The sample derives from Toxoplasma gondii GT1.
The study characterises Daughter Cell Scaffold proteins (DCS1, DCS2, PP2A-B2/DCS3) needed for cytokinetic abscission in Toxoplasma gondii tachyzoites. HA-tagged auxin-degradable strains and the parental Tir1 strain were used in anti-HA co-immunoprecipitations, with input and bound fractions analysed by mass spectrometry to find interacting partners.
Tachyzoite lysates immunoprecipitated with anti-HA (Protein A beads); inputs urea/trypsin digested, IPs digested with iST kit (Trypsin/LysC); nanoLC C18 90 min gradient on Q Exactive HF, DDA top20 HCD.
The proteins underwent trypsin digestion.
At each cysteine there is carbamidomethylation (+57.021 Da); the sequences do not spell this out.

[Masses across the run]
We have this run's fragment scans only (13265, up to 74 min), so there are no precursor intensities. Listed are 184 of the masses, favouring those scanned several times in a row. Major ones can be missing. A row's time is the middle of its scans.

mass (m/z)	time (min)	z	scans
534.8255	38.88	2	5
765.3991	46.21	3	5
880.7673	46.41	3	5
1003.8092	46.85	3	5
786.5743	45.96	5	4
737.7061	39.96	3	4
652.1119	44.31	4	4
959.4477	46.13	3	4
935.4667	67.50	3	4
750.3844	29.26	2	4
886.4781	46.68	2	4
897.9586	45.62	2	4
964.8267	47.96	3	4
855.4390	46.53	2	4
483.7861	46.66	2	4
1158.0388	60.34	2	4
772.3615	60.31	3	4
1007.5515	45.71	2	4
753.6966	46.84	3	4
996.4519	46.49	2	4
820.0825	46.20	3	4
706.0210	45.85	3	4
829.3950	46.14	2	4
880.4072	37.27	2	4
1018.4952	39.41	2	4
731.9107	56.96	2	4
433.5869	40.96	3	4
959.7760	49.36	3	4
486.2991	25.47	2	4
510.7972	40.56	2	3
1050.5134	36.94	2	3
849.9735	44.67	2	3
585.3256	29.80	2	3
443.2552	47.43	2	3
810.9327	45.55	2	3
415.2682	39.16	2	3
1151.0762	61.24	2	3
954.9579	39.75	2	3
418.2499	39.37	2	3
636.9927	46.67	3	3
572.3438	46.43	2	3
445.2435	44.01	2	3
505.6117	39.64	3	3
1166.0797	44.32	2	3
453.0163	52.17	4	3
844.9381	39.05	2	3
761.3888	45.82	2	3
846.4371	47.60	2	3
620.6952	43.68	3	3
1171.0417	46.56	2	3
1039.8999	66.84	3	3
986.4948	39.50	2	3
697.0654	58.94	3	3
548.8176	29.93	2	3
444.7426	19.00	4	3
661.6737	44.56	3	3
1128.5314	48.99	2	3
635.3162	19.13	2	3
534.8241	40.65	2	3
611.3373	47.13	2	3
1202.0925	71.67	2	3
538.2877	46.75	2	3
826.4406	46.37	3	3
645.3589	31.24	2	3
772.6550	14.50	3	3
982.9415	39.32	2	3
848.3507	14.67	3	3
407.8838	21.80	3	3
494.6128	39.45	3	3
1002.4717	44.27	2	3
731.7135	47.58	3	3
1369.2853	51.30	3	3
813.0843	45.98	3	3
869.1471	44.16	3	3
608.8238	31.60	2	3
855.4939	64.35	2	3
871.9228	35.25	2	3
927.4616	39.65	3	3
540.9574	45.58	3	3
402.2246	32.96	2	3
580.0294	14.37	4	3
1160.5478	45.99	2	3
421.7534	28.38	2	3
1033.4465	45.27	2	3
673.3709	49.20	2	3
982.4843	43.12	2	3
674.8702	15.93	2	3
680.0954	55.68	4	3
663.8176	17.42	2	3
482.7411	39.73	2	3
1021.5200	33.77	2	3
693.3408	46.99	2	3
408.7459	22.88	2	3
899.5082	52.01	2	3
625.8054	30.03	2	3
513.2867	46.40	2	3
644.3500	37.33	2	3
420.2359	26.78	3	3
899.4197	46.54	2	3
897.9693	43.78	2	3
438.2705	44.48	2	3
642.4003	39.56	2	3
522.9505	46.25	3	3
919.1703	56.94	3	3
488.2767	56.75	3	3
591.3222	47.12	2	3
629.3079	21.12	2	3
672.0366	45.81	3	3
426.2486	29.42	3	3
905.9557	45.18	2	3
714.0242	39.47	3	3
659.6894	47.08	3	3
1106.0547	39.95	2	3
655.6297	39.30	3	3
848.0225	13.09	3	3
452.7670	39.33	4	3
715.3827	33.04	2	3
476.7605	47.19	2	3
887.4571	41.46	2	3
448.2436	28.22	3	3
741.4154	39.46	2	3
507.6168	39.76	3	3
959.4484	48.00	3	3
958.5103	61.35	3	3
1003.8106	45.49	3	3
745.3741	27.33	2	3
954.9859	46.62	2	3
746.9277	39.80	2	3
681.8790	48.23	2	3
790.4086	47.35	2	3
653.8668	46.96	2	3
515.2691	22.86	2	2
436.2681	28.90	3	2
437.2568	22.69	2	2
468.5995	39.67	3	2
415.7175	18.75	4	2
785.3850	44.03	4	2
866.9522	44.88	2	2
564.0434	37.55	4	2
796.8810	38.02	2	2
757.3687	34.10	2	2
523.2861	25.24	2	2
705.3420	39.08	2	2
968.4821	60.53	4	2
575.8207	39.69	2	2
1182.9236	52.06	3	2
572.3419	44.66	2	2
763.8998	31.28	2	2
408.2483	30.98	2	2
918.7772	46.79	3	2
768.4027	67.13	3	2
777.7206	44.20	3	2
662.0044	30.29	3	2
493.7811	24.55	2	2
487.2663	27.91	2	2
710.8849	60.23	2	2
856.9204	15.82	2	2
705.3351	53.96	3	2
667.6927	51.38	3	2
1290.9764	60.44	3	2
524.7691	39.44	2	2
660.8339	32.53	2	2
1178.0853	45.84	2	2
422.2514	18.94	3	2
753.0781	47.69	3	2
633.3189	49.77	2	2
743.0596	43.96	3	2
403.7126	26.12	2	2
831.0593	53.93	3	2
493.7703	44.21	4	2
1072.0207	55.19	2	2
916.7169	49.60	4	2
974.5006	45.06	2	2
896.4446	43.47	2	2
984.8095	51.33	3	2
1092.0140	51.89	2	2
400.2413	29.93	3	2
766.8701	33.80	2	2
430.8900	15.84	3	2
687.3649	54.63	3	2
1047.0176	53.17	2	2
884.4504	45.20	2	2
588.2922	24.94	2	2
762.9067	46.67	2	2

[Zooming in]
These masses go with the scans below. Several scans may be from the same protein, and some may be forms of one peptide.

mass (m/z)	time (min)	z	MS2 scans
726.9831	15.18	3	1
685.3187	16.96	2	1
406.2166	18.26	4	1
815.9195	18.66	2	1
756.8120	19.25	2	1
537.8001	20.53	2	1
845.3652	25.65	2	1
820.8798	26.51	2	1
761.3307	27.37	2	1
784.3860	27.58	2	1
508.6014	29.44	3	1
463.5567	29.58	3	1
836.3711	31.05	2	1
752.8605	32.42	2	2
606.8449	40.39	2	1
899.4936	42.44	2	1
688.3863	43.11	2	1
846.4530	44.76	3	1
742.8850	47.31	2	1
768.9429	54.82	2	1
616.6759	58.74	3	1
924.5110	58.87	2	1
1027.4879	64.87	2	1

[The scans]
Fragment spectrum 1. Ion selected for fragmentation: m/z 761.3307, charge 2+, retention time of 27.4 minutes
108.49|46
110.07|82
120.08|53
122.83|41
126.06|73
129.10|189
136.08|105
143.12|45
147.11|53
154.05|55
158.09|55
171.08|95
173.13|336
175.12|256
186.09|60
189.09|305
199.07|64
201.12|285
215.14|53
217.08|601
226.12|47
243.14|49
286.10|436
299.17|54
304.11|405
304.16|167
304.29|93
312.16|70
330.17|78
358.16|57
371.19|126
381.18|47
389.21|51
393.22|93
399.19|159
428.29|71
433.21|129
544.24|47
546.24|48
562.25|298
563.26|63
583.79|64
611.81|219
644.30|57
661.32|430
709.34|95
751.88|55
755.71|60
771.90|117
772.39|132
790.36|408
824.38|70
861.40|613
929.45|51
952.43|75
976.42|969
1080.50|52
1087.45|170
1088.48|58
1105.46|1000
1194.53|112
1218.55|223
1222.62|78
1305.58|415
Peak assignments: {"1105.46": "y9", "976.42": "y8", "861.40": "y7", "217.08": "b2", "286.10": "b3-H2O", "661.32": "y5", "1305.58": "y11", "790.36": "y6", "304.11": "b3", "173.13": "int(SL-CO)", "189.09": "a2", "562.25": "y4", "201.12": "int(SL)", "175.12": "y1", "1218.55": "y10", "1087.45": "y9-H2O", "304.16": "y2", "399.19": "b4-H2O", "433.21": "y3", "330.17": "int(ESL)", "312.16": "int(ESL-H2O)", "199.07": "b2-H2O", "358.16": "int(LED)", "158.09": "y1-NH3", "215.14": "int(LE-CO)", "243.14": "int(LE)", "546.24": "b5", "544.24": "y4-H2O"}
Proposed sequence: SESLEDAEVEEER - secure

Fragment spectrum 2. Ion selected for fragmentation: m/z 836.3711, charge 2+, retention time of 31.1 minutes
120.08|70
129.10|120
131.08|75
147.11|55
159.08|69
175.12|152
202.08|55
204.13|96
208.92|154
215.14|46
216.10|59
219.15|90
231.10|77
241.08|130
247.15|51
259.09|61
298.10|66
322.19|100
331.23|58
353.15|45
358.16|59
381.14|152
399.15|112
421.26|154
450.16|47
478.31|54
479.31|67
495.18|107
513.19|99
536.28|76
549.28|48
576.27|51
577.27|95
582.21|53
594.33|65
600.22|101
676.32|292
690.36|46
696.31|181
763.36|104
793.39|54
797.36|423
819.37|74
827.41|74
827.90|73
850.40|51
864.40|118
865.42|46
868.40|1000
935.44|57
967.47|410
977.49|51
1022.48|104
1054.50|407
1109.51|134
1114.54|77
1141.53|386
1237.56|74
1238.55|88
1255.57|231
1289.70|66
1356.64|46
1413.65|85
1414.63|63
Peak assignments: {"868.40": "y7", "797.36": "y6", "967.47": "y8", "1054.50": "y9", "1141.53": "y10", "1255.57": "y11", "696.31": "y5", "421.26": "y3", "175.12": "y1", "241.08": "b2-H2O", "399.15": "b4-H2O", "600.22": "b6-H2O", "322.19": "y2", "513.19": "b5-H2O", "219.15": "int(VF-CO)", "1238.55": "y11-NH3", "1413.65": "y13", "231.10": "a2", "536.28": "y4", "131.08": "int(GT-CO)", "1237.56": "y11-H2O", "120.08": "Imm-F", "159.08": "int(GT)", "298.10": "b3-H2O", "259.09": "b2", "216.10": "int(TN)", "202.08": "int(NS)", "247.15": "int(VF)"}
Proposed sequence: EEGTNSSVATCDVFR - secure

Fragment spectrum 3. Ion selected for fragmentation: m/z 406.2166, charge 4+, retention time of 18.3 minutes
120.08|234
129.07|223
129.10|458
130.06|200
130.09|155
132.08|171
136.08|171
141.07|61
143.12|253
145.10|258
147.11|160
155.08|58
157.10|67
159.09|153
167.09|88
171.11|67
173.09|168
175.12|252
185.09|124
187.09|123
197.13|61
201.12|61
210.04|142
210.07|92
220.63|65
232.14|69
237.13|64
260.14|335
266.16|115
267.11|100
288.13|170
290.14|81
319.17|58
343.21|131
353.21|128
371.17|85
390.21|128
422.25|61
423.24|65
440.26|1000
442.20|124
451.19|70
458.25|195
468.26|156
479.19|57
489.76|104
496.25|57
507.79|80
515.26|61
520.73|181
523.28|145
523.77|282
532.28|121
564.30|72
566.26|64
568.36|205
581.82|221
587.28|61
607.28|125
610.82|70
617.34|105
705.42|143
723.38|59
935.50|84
Peak assignments: {"440.26": "y4", "260.14": "a2", "523.77": "y9-NH3++", "145.10": "int(TA-CO)", "143.12": "int(AV-CO)", "175.12": "y1", "581.82": "y10++", "568.36": "y5", "288.13": "b2", "173.09": "int(TA)", "468.26": "y8++", "159.09": "Imm-W", "523.28": "y9-H2O++", "705.42": "y6", "343.21": "y3", "353.21": "y6++", "442.20": "b4-H2O", "532.28": "y9++", "266.16": "int(HK)", "617.34": "y11++", "371.17": "b3-H2O", "935.50": "y8", "171.11": "int(AV)", "423.24": "y4-NH3", "220.63": "y4++", "422.25": "y4-H2O", "155.08": "int(TA-H2O)", "496.25": "int(TEHK)"}
Proposed sequence: TWTAVQTEHKPPAR - secure

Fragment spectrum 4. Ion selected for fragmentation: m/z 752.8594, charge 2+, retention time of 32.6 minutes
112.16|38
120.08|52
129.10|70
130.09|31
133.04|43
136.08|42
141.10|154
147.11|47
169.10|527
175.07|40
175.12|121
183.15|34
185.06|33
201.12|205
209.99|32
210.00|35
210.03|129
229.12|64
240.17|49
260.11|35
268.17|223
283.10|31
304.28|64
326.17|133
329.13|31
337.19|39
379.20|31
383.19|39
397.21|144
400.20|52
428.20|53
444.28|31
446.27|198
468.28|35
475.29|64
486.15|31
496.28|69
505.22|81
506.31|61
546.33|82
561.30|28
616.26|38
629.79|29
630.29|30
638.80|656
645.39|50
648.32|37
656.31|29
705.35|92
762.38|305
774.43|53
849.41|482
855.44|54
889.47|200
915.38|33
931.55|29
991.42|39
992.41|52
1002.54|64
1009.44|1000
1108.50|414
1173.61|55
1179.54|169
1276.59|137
Peak assignments: {"1009.44": "y10", "638.80": "y13++", "169.10": "int(PA)", "849.41": "y9", "1108.50": "y11", "762.38": "y8", "268.17": "int(PAV)", "201.12": "a2", "446.27": "y4", "1179.54": "y12", "141.10": "int(PA-CO)", "397.21": "b4", "1276.59": "y13", "326.17": "b3", "175.12": "y1", "705.35": "y7", "505.22": "y10++", "496.28": "b5", "229.12": "b2", "428.20": "int(PAVC)", "992.41": "y10-NH3", "133.04": "Imm-C(cam)", "648.32": "y6", "260.11": "int(VC)", "468.28": "a5", "379.20": "b4-H2O", "630.29": "y13-NH3++", "629.79": "y13-H2O++", "656.31": "b6", "561.30": "y5"}
Proposed sequence: DLPAVCSGGSDSALR - secure
Further peaks fit a co-eluting peptide: DSEGNLDEVATQVK/2 at m/z 752.86, with y1 147.11, y4 475.29, y5 546.33, b6 616.26, y6 645.39, y8 889.47, y9 1002.54, y11 1173.61

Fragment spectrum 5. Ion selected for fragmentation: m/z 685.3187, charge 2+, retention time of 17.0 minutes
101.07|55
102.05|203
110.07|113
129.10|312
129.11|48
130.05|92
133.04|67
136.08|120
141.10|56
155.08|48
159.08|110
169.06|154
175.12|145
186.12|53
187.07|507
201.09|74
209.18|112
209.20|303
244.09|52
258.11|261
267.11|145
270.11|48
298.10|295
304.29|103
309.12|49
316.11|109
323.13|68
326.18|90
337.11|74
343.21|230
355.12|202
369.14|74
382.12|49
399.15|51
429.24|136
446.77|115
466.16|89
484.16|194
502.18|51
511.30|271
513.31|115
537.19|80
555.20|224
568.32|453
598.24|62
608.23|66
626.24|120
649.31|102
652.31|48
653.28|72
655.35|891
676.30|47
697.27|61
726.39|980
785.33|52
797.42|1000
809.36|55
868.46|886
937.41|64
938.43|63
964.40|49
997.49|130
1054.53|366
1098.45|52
Peak assignments: {"797.42": "y9", "726.39": "y8", "655.35": "y7", "868.46": "y10", "187.07": "b2", "568.32": "y6", "1054.53": "y12", "298.10": "b3-H2O", "511.30": "y5", "258.11": "int(GEA)", "343.21": "y3", "555.20": "b6-H2O", "102.05": "a1", "355.12": "b4-H2O", "484.16": "b5-H2O", "169.06": "b2-H2O", "175.12": "y1", "997.49": "y11", "626.24": "b7-H2O", "159.08": "a2", "316.11": "b3", "326.18": "y3-NH3", "201.09": "int(EA)", "697.27": "b8-H2O", "244.09": "int(GEG)", "502.18": "b5", "129.11": "Imm-R", "155.08": "int(GP)"}
Proposed sequence: EGEGEAAASGPAPAR - secure

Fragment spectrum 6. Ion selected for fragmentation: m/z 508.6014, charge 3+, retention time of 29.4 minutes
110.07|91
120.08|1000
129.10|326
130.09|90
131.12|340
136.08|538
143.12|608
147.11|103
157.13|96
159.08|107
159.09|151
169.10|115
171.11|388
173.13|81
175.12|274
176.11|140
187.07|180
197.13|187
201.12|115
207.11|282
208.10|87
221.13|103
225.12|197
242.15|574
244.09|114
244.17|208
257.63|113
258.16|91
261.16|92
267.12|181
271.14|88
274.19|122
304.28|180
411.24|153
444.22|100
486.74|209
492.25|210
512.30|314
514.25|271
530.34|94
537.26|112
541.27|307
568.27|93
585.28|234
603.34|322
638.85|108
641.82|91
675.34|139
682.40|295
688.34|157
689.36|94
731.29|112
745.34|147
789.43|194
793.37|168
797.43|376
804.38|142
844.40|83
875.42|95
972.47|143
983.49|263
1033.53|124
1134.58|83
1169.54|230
Peak assignments: {"242.15": "b2", "797.43": "y7", "512.30": "y4", "682.40": "y6", "175.12": "y1", "983.49": "y9", "585.28": "y11++", "1169.54": "y11", "492.25": "y9++", "225.12": "b2-NH3", "411.24": "y3", "675.34": "b13++", "274.19": "y2", "244.09": "int(GEG)", "110.07": "Imm-H", "641.82": "y12++"}
Proposed sequence: LQIGEGEDGLTHVR - secure

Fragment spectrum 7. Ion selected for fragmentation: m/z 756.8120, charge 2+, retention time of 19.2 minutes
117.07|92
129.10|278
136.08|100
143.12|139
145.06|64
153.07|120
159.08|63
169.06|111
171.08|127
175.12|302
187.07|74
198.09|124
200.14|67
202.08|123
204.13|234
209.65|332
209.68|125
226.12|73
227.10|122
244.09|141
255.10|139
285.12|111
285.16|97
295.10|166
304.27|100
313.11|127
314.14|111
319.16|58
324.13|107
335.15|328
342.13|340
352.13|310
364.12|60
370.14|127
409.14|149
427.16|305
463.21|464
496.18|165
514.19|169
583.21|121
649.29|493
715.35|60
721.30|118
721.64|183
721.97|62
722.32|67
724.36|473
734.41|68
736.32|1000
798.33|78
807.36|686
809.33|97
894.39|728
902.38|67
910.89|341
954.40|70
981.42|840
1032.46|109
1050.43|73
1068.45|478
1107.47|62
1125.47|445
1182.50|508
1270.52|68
Peak assignments: {"736.32": "y5", "981.42": "y8", "894.39": "y7", "807.36": "y6", "1182.50": "y11", "649.29": "y4", "1068.45": "y9", "463.21": "y3", "1125.47": "y10", "335.15": "y2", "427.16": "b6-H2O", "175.12": "y1", "514.19": "b7-H2O", "244.09": "b3", "313.11": "b4-H2O", "370.14": "b5-H2O", "202.08": "int(GGS)", "169.06": "b2-H2O", "117.07": "int(GS-CO)", "187.07": "b2", "145.06": "int(GS)", "159.08": "a2", "1107.47": "y10-H2O"}
Proposed sequence: EGGSGGSSSASWQCR - secure

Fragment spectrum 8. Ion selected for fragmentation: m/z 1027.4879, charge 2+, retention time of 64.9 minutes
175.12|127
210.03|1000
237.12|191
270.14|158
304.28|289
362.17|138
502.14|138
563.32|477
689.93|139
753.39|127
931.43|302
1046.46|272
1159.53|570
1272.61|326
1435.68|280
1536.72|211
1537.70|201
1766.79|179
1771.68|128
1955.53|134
Peak assignments: {"1159.53": "y9", "1272.61": "y10", "931.43": "y7", "1435.68": "y11", "1046.46": "y8", "1536.72": "y12", "1766.79": "y14", "270.14": "b3-H2O", "175.12": "y1"}
Proposed sequence: TSVTETYILDFFDEFAR - secure

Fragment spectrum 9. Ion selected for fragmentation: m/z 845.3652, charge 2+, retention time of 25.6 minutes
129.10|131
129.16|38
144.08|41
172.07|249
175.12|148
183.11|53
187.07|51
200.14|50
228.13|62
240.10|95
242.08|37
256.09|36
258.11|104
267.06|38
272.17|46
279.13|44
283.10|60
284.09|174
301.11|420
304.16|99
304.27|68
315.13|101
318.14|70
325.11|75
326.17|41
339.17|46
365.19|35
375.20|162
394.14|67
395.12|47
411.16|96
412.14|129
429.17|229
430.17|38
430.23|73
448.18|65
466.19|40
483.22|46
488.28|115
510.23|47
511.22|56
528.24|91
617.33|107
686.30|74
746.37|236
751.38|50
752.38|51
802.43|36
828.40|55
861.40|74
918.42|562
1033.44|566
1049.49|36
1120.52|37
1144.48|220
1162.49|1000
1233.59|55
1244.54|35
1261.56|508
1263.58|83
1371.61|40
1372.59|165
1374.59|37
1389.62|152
Peak assignments: {"1162.49": "y10", "1033.44": "y9", "918.42": "y8", "1261.56": "y11", "301.11": "b3", "172.07": "b2", "746.37": "y6", "429.17": "b4", "1144.48": "y10-H2O", "284.09": "b3-NH3", "1372.59": "y12-NH3", "375.20": "y3", "1389.62": "y12", "175.12": "y1", "412.14": "b4-NH3", "488.28": "y4", "617.33": "y5", "258.11": "int(EQ)", "315.13": "int(GEQ)", "304.16": "y2", "411.16": "b4-H2O", "240.10": "int(EQ-H2O)", "528.24": "b5", "861.40": "y7", "686.30": "y12-H2O++", "228.13": "int(QV)", "283.10": "b3-H2O", "511.22": "b5-NH3", "187.07": "int(GE)", "200.14": "int(QV-CO)", "510.23": "b5-H2O", "144.08": "a2", "1371.61": "y12-H2O"}
Proposed sequence: NGEQVEDGDEELAER - secure

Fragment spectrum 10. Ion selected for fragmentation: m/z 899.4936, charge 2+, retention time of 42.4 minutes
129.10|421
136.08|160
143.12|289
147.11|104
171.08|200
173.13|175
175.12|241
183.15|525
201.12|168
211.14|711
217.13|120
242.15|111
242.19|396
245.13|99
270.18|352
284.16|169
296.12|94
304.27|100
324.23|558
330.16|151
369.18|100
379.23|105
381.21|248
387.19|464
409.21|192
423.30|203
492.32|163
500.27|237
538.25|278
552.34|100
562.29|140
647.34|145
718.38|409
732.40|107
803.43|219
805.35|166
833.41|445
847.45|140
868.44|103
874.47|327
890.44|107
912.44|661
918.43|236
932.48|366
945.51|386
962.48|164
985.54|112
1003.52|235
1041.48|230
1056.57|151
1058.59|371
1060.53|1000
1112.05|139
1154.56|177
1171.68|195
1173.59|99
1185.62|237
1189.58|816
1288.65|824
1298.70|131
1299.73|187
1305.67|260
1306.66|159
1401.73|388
Peak assignments: {"1060.53": "y11", "1288.65": "y13", "1189.58": "y12", "324.23": "int(PII)", "833.41": "y8", "718.38": "y7", "1401.73": "y14", "932.48": "y9", "175.12": "y1", "1003.52": "y10", "423.30": "int(VPII)", "284.16": "b3", "492.32": "b5-H2O", "647.34": "y6", "847.45": "y17-NH3++", "379.23": "b4-H2O", "552.34": "int(PIIVE)"}
Proposed sequence: SVPIIVEGAVDASGQSLR - secure

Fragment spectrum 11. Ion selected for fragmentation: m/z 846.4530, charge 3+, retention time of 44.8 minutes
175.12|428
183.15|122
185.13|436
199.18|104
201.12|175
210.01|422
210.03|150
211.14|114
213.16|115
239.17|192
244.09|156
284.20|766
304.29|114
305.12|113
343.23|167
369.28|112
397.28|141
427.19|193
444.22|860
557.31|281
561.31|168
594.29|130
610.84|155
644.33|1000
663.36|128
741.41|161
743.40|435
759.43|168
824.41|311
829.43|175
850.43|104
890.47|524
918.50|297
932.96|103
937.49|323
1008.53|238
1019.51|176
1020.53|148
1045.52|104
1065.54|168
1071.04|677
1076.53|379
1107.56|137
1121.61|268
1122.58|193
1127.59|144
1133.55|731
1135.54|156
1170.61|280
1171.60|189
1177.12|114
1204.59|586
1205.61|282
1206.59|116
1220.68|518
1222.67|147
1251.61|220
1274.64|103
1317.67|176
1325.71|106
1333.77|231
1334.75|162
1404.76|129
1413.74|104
Peak assignments: {"644.33": "y6", "444.22": "y4", "284.20": "b3", "1133.55": "y11", "1071.04": "y20++", "1204.59": "y12", "890.47": "y8", "1220.68": "b11", "185.13": "b2", "743.40": "y7", "175.12": "y1", "1076.53": "y10", "557.31": "y5", "1121.61": "b10", "1333.77": "b12", "427.19": "y4-NH3", "1019.51": "y9", "1317.67": "y13", "201.12": "int(SL)", "561.31": "b10++", "244.09": "int(GGE)", "610.84": "b11++", "1127.59": "y21++", "397.28": "b4", "594.29": "int(PQRPD)", "183.15": "int(LP-CO)", "213.16": "int(VL)", "211.14": "int(LP)", "1177.12": "y22++", "369.28": "a4"}
Proposed sequence: LAVLPQRPDMVIAGGEFVSLPGDR - secure

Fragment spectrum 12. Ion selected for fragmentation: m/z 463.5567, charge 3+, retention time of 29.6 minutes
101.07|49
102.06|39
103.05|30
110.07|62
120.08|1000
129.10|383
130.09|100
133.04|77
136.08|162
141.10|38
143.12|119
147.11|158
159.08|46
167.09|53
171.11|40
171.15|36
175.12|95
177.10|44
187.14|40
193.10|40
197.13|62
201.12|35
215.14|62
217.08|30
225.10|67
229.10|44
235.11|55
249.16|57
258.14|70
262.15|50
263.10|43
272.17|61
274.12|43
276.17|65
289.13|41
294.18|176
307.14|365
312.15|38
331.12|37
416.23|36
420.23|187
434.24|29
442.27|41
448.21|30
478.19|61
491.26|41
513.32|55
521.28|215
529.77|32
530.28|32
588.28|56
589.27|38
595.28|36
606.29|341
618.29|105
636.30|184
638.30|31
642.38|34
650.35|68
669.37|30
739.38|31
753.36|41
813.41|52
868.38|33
Peak assignments: {"120.08": "Imm-F", "129.10": "y1-H2O", "307.14": "y2", "606.29": "b6", "521.28": "y4", "420.23": "y3", "636.30": "y5", "147.11": "y1", "618.29": "y5-H2O", "130.09": "y1-NH3", "133.04": "Imm-C(cam)", "276.17": "b2", "197.13": "int(TL-H2O)", "215.14": "int(TL)", "588.28": "b6-H2O", "235.11": "int(DF-CO)", "159.08": "int(GT)", "263.10": "int(DF)", "274.12": "int(LC)", "753.36": "b7", "289.13": "y2-H2O", "491.26": "b5", "187.14": "int(TL-CO)", "331.12": "int(GTGD)", "416.23": "b4-H2O", "868.38": "b8", "217.08": "int(DT)", "434.24": "b4"}
Proposed sequence: KFGTGDFDTLCK - secure

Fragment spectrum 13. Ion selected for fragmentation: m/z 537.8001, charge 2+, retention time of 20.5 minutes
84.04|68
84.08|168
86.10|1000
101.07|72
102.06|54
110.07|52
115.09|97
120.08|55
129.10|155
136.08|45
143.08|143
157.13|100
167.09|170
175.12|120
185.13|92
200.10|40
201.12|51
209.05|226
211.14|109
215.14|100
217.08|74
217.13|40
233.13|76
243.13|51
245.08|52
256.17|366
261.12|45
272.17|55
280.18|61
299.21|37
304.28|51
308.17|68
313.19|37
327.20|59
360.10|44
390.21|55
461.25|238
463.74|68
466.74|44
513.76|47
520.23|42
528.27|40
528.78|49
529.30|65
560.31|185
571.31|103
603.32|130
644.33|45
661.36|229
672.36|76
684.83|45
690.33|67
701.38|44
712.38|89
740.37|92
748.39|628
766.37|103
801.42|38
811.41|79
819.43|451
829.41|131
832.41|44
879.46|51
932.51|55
Peak assignments: {"86.10": "Imm-L/I", "748.39": "y7", "819.43": "y8", "256.17": "b3", "461.25": "y4", "661.36": "y6", "560.31": "y5", "143.08": "b2", "175.12": "y1", "157.13": "int(AL-CO)", "115.09": "a2", "185.13": "int(AL)", "101.07": "Imm-Q", "84.04": "Imm-Q-NH3", "327.20": "b4", "390.21": "y3", "932.51": "y9", "201.12": "int(TV)", "644.33": "y6-NH3", "200.10": "int(AQ)", "801.42": "y8-H2O", "299.21": "a4"}
Proposed sequence: AALASTVAQSR - secure

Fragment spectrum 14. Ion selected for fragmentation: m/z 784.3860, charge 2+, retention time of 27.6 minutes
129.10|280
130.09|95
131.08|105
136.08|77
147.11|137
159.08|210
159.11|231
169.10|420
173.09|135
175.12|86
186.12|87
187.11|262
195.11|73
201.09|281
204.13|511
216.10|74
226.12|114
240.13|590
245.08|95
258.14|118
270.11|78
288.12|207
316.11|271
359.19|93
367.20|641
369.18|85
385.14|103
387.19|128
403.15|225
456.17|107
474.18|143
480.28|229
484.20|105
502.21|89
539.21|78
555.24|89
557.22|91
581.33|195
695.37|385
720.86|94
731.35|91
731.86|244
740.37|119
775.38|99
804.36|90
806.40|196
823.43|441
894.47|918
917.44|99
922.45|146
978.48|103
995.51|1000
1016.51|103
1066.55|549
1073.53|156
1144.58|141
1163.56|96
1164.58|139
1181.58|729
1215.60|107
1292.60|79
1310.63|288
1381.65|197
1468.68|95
Peak assignments: {"995.51": "y9", "894.47": "y8", "1181.58": "y11", "367.20": "y3", "240.13": "b3-H2O", "1066.55": "y10", "204.13": "y2", "823.43": "y7", "169.10": "b2-H2O", "695.37": "y6", "1310.63": "y12", "201.09": "int(AE)", "129.10": "y1-H2O", "316.11": "int(AED)", "187.11": "b2", "159.11": "a2", "480.28": "y4", "403.15": "int(SAED)", "159.08": "int(SA)", "288.12": "int(SAE)", "1381.65": "y13", "806.40": "y7-NH3", "581.33": "y5", "147.11": "y1", "173.09": "int(AT)", "387.19": "b4", "258.14": "b3", "131.08": "int(SA-CO)", "484.20": "b5-H2O", "978.48": "y9-NH3", "775.38": "prec-H2O++", "1163.56": "y11-H2O", "1468.68": "y14", "245.08": "int(ED)", "130.09": "y1-NH3", "359.19": "a4", "555.24": "b6-H2O", "502.21": "b5", "186.12": "y2-H2O", "369.18": "b4-H2O", "1292.60": "y12-H2O", "270.11": "int(SAE-H2O)", "136.08": "Imm-Y", "216.10": "int(NT)"}
Proposed sequence: VSAEDATAQNTLYGK - secure

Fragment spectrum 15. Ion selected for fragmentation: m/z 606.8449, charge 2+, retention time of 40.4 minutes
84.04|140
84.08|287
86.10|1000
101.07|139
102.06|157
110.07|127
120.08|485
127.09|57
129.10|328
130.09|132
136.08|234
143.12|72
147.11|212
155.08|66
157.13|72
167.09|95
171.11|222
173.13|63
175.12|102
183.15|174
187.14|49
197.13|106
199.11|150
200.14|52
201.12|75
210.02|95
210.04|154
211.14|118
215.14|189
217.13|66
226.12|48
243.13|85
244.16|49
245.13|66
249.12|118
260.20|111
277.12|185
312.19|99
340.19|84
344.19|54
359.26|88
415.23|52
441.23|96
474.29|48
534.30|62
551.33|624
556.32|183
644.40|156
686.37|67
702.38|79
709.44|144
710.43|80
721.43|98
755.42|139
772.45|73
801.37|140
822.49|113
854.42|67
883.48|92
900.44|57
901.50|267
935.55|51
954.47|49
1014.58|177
Peak assignments: {"86.10": "Imm-L/I", "129.10": "y1-H2O", "84.08": "Imm-K-NH3", "901.50": "y8", "171.11": "a2", "147.11": "y1", "556.32": "y10++", "1014.58": "y9", "102.06": "Imm-E", "644.40": "y6", "199.11": "b2", "84.04": "Imm-E-H2O", "755.42": "y7-NH3", "101.07": "Imm-Q", "130.09": "y1-NH3", "260.20": "y2", "312.19": "b3", "441.23": "b4", "883.48": "y8-H2O", "359.26": "y3", "340.19": "int(PLE)", "772.45": "y7", "854.42": "b8", "474.29": "y4"}
Proposed sequence: TPLEQGLDVLK - secure

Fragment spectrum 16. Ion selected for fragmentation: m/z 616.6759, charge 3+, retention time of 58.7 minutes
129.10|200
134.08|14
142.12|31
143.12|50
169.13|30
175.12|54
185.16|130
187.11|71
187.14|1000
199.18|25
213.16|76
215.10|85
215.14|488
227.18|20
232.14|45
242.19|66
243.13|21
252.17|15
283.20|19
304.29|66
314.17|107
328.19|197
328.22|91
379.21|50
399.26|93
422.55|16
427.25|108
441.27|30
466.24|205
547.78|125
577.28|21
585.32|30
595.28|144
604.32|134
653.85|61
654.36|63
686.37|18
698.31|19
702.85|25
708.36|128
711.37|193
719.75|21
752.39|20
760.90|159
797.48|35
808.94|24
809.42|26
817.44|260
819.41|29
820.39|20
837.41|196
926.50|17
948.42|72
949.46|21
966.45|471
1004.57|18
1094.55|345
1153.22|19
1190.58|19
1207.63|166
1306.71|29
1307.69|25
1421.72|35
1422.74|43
Peak assignments: {"187.14": "a2", "215.14": "b2", "966.45": "y8", "1094.55": "y9", "817.44": "y14++", "466.24": "y4", "328.19": "int(LVD)", "837.41": "y7", "711.37": "y12++", "1207.63": "y10", "760.90": "y13++", "595.28": "y5", "604.32": "y10++", "185.16": "int(LV-CO)", "708.36": "y6", "547.78": "y9++", "427.25": "int(LVDV)", "314.17": "int(VDV)", "328.22": "b3", "215.10": "int(VD)", "213.16": "int(LV)", "187.11": "int(VD-CO)", "242.19": "int(LK)", "654.36": "y11++ isotope", "653.85": "y11++", "175.12": "y1", "379.21": "y3", "232.14": "y2", "1422.74": "y12 isotope", "1421.72": "y12", "441.27": "int(LLVD)", "702.85": "y12-NH3++", "199.18": "int(LL-CO)", "808.94": "b14++", "243.13": "int(EL)", "227.18": "int(LL)", "752.39": "y13-NH3++"}
Proposed sequence: TLLVDVLKEELESFGR - secure

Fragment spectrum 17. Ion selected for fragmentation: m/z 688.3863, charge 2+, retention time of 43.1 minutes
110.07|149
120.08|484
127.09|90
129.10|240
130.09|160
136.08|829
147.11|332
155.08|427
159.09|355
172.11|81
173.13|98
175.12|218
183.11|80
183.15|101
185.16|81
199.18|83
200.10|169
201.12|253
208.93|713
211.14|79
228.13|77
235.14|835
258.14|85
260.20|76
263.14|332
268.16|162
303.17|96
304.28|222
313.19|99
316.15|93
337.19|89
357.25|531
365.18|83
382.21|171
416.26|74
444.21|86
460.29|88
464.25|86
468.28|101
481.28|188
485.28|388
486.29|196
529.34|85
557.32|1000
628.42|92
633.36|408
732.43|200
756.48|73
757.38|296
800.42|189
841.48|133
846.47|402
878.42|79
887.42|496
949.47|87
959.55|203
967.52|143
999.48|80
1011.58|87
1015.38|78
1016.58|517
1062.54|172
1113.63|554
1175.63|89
Peak assignments: {"557.32": "y10++", "235.14": "a2", "136.08": "Imm-Y", "1113.63": "y10", "357.25": "y3", "1016.58": "y9", "120.08": "Imm-F", "155.08": "int(PG)", "633.36": "y5", "846.47": "y7", "147.11": "y1", "263.14": "b2", "129.10": "y1-H2O", "959.55": "y8", "732.43": "y6", "486.29": "y4", "481.28": "int(PGLNV)", "382.21": "int(PGLN)", "268.16": "int(PGL)", "130.09": "y1-NH3", "468.28": "y4-H2O", "183.15": "int(PI-CO)", "127.09": "int(PG-CO)", "211.14": "int(PI)", "228.13": "int(LN)", "260.20": "y2"}
Proposed sequence: YVPGLNVFEPIK - secure

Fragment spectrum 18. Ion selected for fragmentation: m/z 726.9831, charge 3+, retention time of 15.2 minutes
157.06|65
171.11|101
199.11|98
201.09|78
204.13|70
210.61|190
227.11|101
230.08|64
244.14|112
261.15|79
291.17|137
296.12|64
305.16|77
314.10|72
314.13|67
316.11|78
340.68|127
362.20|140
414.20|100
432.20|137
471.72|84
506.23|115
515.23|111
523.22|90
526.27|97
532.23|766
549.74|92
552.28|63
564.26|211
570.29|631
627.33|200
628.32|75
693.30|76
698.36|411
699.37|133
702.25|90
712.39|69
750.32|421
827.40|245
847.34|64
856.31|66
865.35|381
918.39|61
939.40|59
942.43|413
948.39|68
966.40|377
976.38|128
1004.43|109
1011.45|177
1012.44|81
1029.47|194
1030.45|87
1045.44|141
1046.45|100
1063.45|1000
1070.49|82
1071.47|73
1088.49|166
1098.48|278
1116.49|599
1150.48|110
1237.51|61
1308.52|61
Peak assignments: {"1063.45": "y11", "532.23": "y11++", "1116.49": "b11", "750.32": "y8", "942.43": "b9", "698.36": "b7", "865.35": "y9", "966.40": "y10", "1098.48": "b11-H2O", "827.40": "b8", "564.26": "y6", "627.33": "b6", "1029.47": "b10", "1011.45": "b10-H2O", "1088.49": "a11", "1045.44": "y11-H2O", "362.20": "y4", "291.17": "y3", "340.68": "b7-H2O++", "506.23": "b10-H2O++", "244.14": "b2", "515.23": "b10++", "1150.48": "y12", "227.11": "b2-NH3", "171.11": "int(PT-CO)", "1046.45": "y21++", "414.20": "b8++", "199.11": "int(PT)", "526.27": "b5", "549.74": "b11-H2O++", "523.22": "y11-H2O++", "471.72": "b9++", "1012.44": "b10-NH3", "316.11": "int(AED)", "201.09": "int(AE)", "305.16": "b6-H2O++", "693.30": "y7", "204.13": "y2", "948.39": "y10-H2O", "314.13": "int(PTD)", "847.34": "y9-H2O", "296.12": "int(PTD-H2O)", "1237.51": "y13"}
Proposed sequence: SRPNATAEDSSPTDGESDASGK - secure

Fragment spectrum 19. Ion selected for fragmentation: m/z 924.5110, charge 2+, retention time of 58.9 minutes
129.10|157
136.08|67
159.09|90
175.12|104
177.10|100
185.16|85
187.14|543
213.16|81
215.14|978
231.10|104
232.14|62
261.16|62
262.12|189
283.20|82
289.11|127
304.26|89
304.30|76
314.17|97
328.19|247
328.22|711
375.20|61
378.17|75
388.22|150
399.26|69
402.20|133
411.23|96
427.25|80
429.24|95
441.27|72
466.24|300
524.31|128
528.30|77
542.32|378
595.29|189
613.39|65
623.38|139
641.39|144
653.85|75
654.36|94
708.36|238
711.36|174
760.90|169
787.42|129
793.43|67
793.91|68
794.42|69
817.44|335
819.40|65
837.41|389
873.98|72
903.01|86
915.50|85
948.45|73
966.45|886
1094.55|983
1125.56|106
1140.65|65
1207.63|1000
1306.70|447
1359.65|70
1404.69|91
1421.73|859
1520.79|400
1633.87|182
The same neutral mass as scan 16, at another charge and at about the same time. The peaks in common include scan 16's y8, y9, y10, y11++, y12, y12++, y13++ and y14++.
Peak assignments: {"1207.63": "y10", "1094.55": "y9", "215.14": "b2", "966.45": "y8", "1421.73": "y12", "328.22": "b3", "187.14": "a2", "1306.70": "y11", "1520.79": "y13", "837.41": "y7", "542.32": "b5", "817.44": "y14++", "466.24": "y4", "328.19": "int(LVD)", "708.36": "y6", "595.29": "y5", "1633.87": "y14", "711.36": "y12++", "760.90": "y13++", "641.39": "b6", "623.38": "b6-H2O", "524.31": "b5-H2O", "175.12": "y1", "314.17": "int(VDV)", "654.36": "y11++ isotope", "1404.69": "y12-NH3", "915.50": "prec-H2O++", "185.16": "int(LV-CO)", "213.16": "int(LV)", "653.85": "y11++", "948.45": "y8-H2O", "441.27": "int(LLVD)", "873.98": "y15++", "613.39": "a6", "1140.65": "b10", "819.40": "y7-H2O", "232.14": "y2"}
Proposed sequence: TLLVDVLKEELESFGR - secure

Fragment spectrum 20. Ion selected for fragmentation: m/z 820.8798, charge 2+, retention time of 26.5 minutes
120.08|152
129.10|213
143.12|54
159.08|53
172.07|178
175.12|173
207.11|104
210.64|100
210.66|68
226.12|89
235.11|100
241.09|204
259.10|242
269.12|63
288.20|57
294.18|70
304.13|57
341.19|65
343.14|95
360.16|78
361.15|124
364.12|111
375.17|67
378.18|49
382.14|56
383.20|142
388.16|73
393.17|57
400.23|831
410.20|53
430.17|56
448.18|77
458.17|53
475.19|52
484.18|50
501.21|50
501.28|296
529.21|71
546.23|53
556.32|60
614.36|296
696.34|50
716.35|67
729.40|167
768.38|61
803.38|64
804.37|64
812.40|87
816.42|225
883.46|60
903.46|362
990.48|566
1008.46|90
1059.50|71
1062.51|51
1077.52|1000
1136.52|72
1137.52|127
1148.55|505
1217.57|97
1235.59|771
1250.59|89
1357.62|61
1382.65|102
Peak assignments: {"1077.52": "y10", "400.23": "y3", "1235.59": "y12", "990.48": "y9", "1148.55": "y11", "903.46": "y8", "501.28": "y4", "614.36": "y5", "259.10": "b3", "816.42": "y7", "241.09": "b3-H2O", "172.07": "b2", "175.12": "y1", "729.40": "y6", "120.08": "Imm-F", "383.20": "y3-NH3", "207.11": "int(SF-CO)", "1382.65": "y13", "235.11": "int(SF)", "1217.57": "y12-H2O", "226.12": "int(PQ)", "388.16": "b4-H2O", "159.08": "int(SA)", "546.23": "b6-H2O", "475.19": "b5-H2O"}
Proposed sequence: GNSFSASSSSDLTPQR - secure

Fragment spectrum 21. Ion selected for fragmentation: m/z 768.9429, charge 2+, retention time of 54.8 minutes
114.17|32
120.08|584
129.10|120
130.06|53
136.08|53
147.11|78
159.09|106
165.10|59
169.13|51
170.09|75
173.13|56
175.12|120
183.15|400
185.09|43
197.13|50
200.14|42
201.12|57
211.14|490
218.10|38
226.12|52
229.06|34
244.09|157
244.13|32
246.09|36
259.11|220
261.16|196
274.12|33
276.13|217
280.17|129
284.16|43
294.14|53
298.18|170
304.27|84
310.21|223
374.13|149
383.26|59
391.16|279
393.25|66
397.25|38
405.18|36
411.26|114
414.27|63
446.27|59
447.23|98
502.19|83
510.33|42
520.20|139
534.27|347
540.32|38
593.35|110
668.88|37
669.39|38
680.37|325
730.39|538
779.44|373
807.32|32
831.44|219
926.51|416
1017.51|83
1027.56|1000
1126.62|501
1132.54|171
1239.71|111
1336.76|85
Peak assignments: {"1027.56": "y9", "120.08": "Imm-F", "1126.62": "y10", "211.14": "int(PL)", "926.51": "y8", "183.15": "int(PL-CO)", "779.44": "y7", "680.37": "y6", "310.21": "int(PLV)", "298.18": "b3", "280.17": "b3-H2O", "175.12": "y1", "411.26": "b4", "1239.71": "y11", "1336.76": "y12", "393.25": "b4-H2O", "446.27": "y4", "383.26": "a4", "201.12": "b2", "173.13": "a2", "185.09": "int(SP)", "510.33": "b5", "397.25": "int(SPLV)", "668.88": "y12++"}
Proposed sequence: LSPLVTFVSFSALR - secure

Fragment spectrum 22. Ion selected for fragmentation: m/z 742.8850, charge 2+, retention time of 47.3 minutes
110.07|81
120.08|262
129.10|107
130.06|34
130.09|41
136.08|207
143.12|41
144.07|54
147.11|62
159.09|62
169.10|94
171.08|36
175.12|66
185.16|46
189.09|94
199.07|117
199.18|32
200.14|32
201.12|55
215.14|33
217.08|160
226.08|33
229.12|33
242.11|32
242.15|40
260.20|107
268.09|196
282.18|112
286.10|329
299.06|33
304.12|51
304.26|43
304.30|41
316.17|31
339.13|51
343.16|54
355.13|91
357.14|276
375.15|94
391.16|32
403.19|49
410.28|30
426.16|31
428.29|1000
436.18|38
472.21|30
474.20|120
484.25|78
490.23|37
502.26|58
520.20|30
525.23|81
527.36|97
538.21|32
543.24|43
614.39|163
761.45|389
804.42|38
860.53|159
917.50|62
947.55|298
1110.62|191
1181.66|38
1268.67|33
Peak assignments: {"428.29": "y4", "761.45": "y7", "286.10": "b3-H2O", "947.55": "y9", "357.14": "b4-H2O", "120.08": "Imm-F", "136.08": "Imm-Y", "1110.62": "y10", "614.39": "y6", "217.08": "b2", "860.53": "y8", "199.07": "b2-H2O", "282.18": "int(PAL)", "260.20": "y2", "129.10": "y1-H2O", "527.36": "y5", "189.09": "a2", "169.10": "int(PA)", "375.15": "b4", "147.11": "y1", "304.12": "b3", "130.09": "y1-NH3", "1181.66": "y11", "1268.67": "y12", "538.21": "b5", "410.28": "y4-H2O", "520.20": "b5-H2O"}
Proposed sequence: DTSAYSVFSVPALK - secure

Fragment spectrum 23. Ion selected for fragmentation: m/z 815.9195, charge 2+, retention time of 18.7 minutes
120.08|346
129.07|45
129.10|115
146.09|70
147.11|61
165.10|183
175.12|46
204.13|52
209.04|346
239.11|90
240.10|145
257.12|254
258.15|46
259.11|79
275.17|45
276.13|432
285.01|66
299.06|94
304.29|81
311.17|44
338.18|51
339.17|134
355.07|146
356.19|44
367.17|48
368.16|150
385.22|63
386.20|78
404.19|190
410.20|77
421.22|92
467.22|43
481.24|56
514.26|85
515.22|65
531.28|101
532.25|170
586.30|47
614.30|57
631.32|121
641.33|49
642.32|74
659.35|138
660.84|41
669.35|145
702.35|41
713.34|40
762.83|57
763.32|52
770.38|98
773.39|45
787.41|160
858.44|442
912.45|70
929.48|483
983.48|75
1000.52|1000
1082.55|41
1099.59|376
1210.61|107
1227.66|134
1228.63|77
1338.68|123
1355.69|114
Peak assignments: {"1000.52": "y9", "929.48": "y8", "858.44": "y7", "276.13": "b2", "1099.59": "y10", "120.08": "Imm-F", "257.12": "int(QQ)", "404.19": "b3", "532.25": "b4", "787.41": "y6", "659.35": "y5", "1227.66": "y11", "631.32": "b5", "129.10": "y1-H2O", "1355.69": "y12", "1210.61": "b11-H2O", "531.28": "y4", "770.38": "y6-NH3", "421.22": "y7-NH3++", "514.26": "y4-NH3", "259.11": "b2-NH3", "386.20": "y3-NH3", "983.48": "y9-NH3", "642.32": "y5-NH3", "912.45": "y8-NH3", "515.22": "b4-NH3", "385.22": "y3-H2O", "147.11": "y1", "614.30": "b5-NH3", "258.15": "y2-NH3", "275.17": "y2", "773.39": "b7", "356.19": "int(QQV)", "702.35": "b6", "1082.55": "b10-H2O"}
Proposed sequence: FQQQVAAAQQQQQK - secure

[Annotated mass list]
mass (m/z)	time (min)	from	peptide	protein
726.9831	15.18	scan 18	SRPNATAEDSSPTDGESDASGK	Toxolysin TLN4 (S7UUS1)
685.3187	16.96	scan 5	EGEGEAAASGPAPAR	AP2 domain transcription factor AP2VIII-2 (S7V332)
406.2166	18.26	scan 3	TWTAVQTEHKPPAR	Kelch repeat-containing protein (S7WA56)
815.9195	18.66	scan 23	FQQQVAAAQQQQQK	AP2 domain transcription factor AP2VIII-2 (S7V332)
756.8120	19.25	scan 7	EGGSGGSSSASWQCR	AP2 domain transcription factor AP2VIII-2 (S7V332)
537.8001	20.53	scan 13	AALASTVAQSR	Toxolysin TLN4 (S7UUS1)
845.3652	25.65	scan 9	NGEQVEDGDEELAER	Toxolysin TLN4 (S7UUS1)
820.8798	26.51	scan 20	GNSFSASSSSDLTPQR	Toxolysin TLN4 (S7UUS1)
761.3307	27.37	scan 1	SESLEDAEVEEER	Toxolysin TLN4 (S7UUS1)
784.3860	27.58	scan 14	VSAEDATAQNTLYGK	Toxolysin TLN4 (S7UUS1)
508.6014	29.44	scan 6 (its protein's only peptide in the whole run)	LQIGEGEDGLTHVR	Putative adhesion regulating molecule region protein (S7WBV2) (rests on one peptide)
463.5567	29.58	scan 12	KFGTGDFDTLCK	Toxolysin TLN4 (S7UUS1)
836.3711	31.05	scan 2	EEGTNSSVATCDVFR	Kelch repeat-containing protein (S7WA56)
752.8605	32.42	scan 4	DLPAVCSGGSDSALR	RNA recognition motif-containing protein (S7UKQ6)
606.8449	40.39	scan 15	TPLEQGLDVLK	Toxolysin TLN4 (S7UUS1)
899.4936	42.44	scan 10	SVPIIVEGAVDASGQSLR	Toxolysin TLN4 (S7UUS1)
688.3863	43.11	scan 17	YVPGLNVFEPIK	Kelch repeat-containing protein (S7WA56)
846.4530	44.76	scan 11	LAVLPQRPDMVIAGGEFVSLPGDR	Toxolysin TLN4 (S7UUS1)
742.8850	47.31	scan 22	DTSAYSVFSVPALK	Toxolysin TLN4 (S7UUS1)
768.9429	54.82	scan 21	LSPLVTFVSFSALR	Kelch repeat-containing protein (S7WA56)
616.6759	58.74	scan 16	TLLVDVLKEELESFGR	Toxolysin TLN4 (S7UUS1)
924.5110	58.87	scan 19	TLLVDVLKEELESFGR	Toxolysin TLN4 (S7UUS1)
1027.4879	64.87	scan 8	TSVTETYILDFFDEFAR	Toxolysin TLN4 (S7UUS1)

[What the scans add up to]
- Scans 1, 8, 9, 10, 11, 12, 13, 14, 15, 16, 18, 19, 20 and 22: 13 peptides of Toxolysin TLN4 (TGGT1_206510, S7UUS1). These scans cover residues 167-177, 187-201, 210-223, 387-409, 434-451, 508-523, 584-605, 712-728, 753-792, 929-941 and 982-996 of its 2435 residues.
- Scans 2, 3, 17 and 21: 4 peptides of Kelch repeat-containing protein (TGGT1_203810, S7WA56). These scans cover residues 169-180, 231-244 and 441-469 of its 531 residues.
- Scans 5, 7 and 23: 3 peptides of AP2 domain transcription factor AP2VIII-2 (TGGT1_233120, S7V332). These scans cover residues 503-517, 2271-2285 and 2483-2496 of its 2503 residues.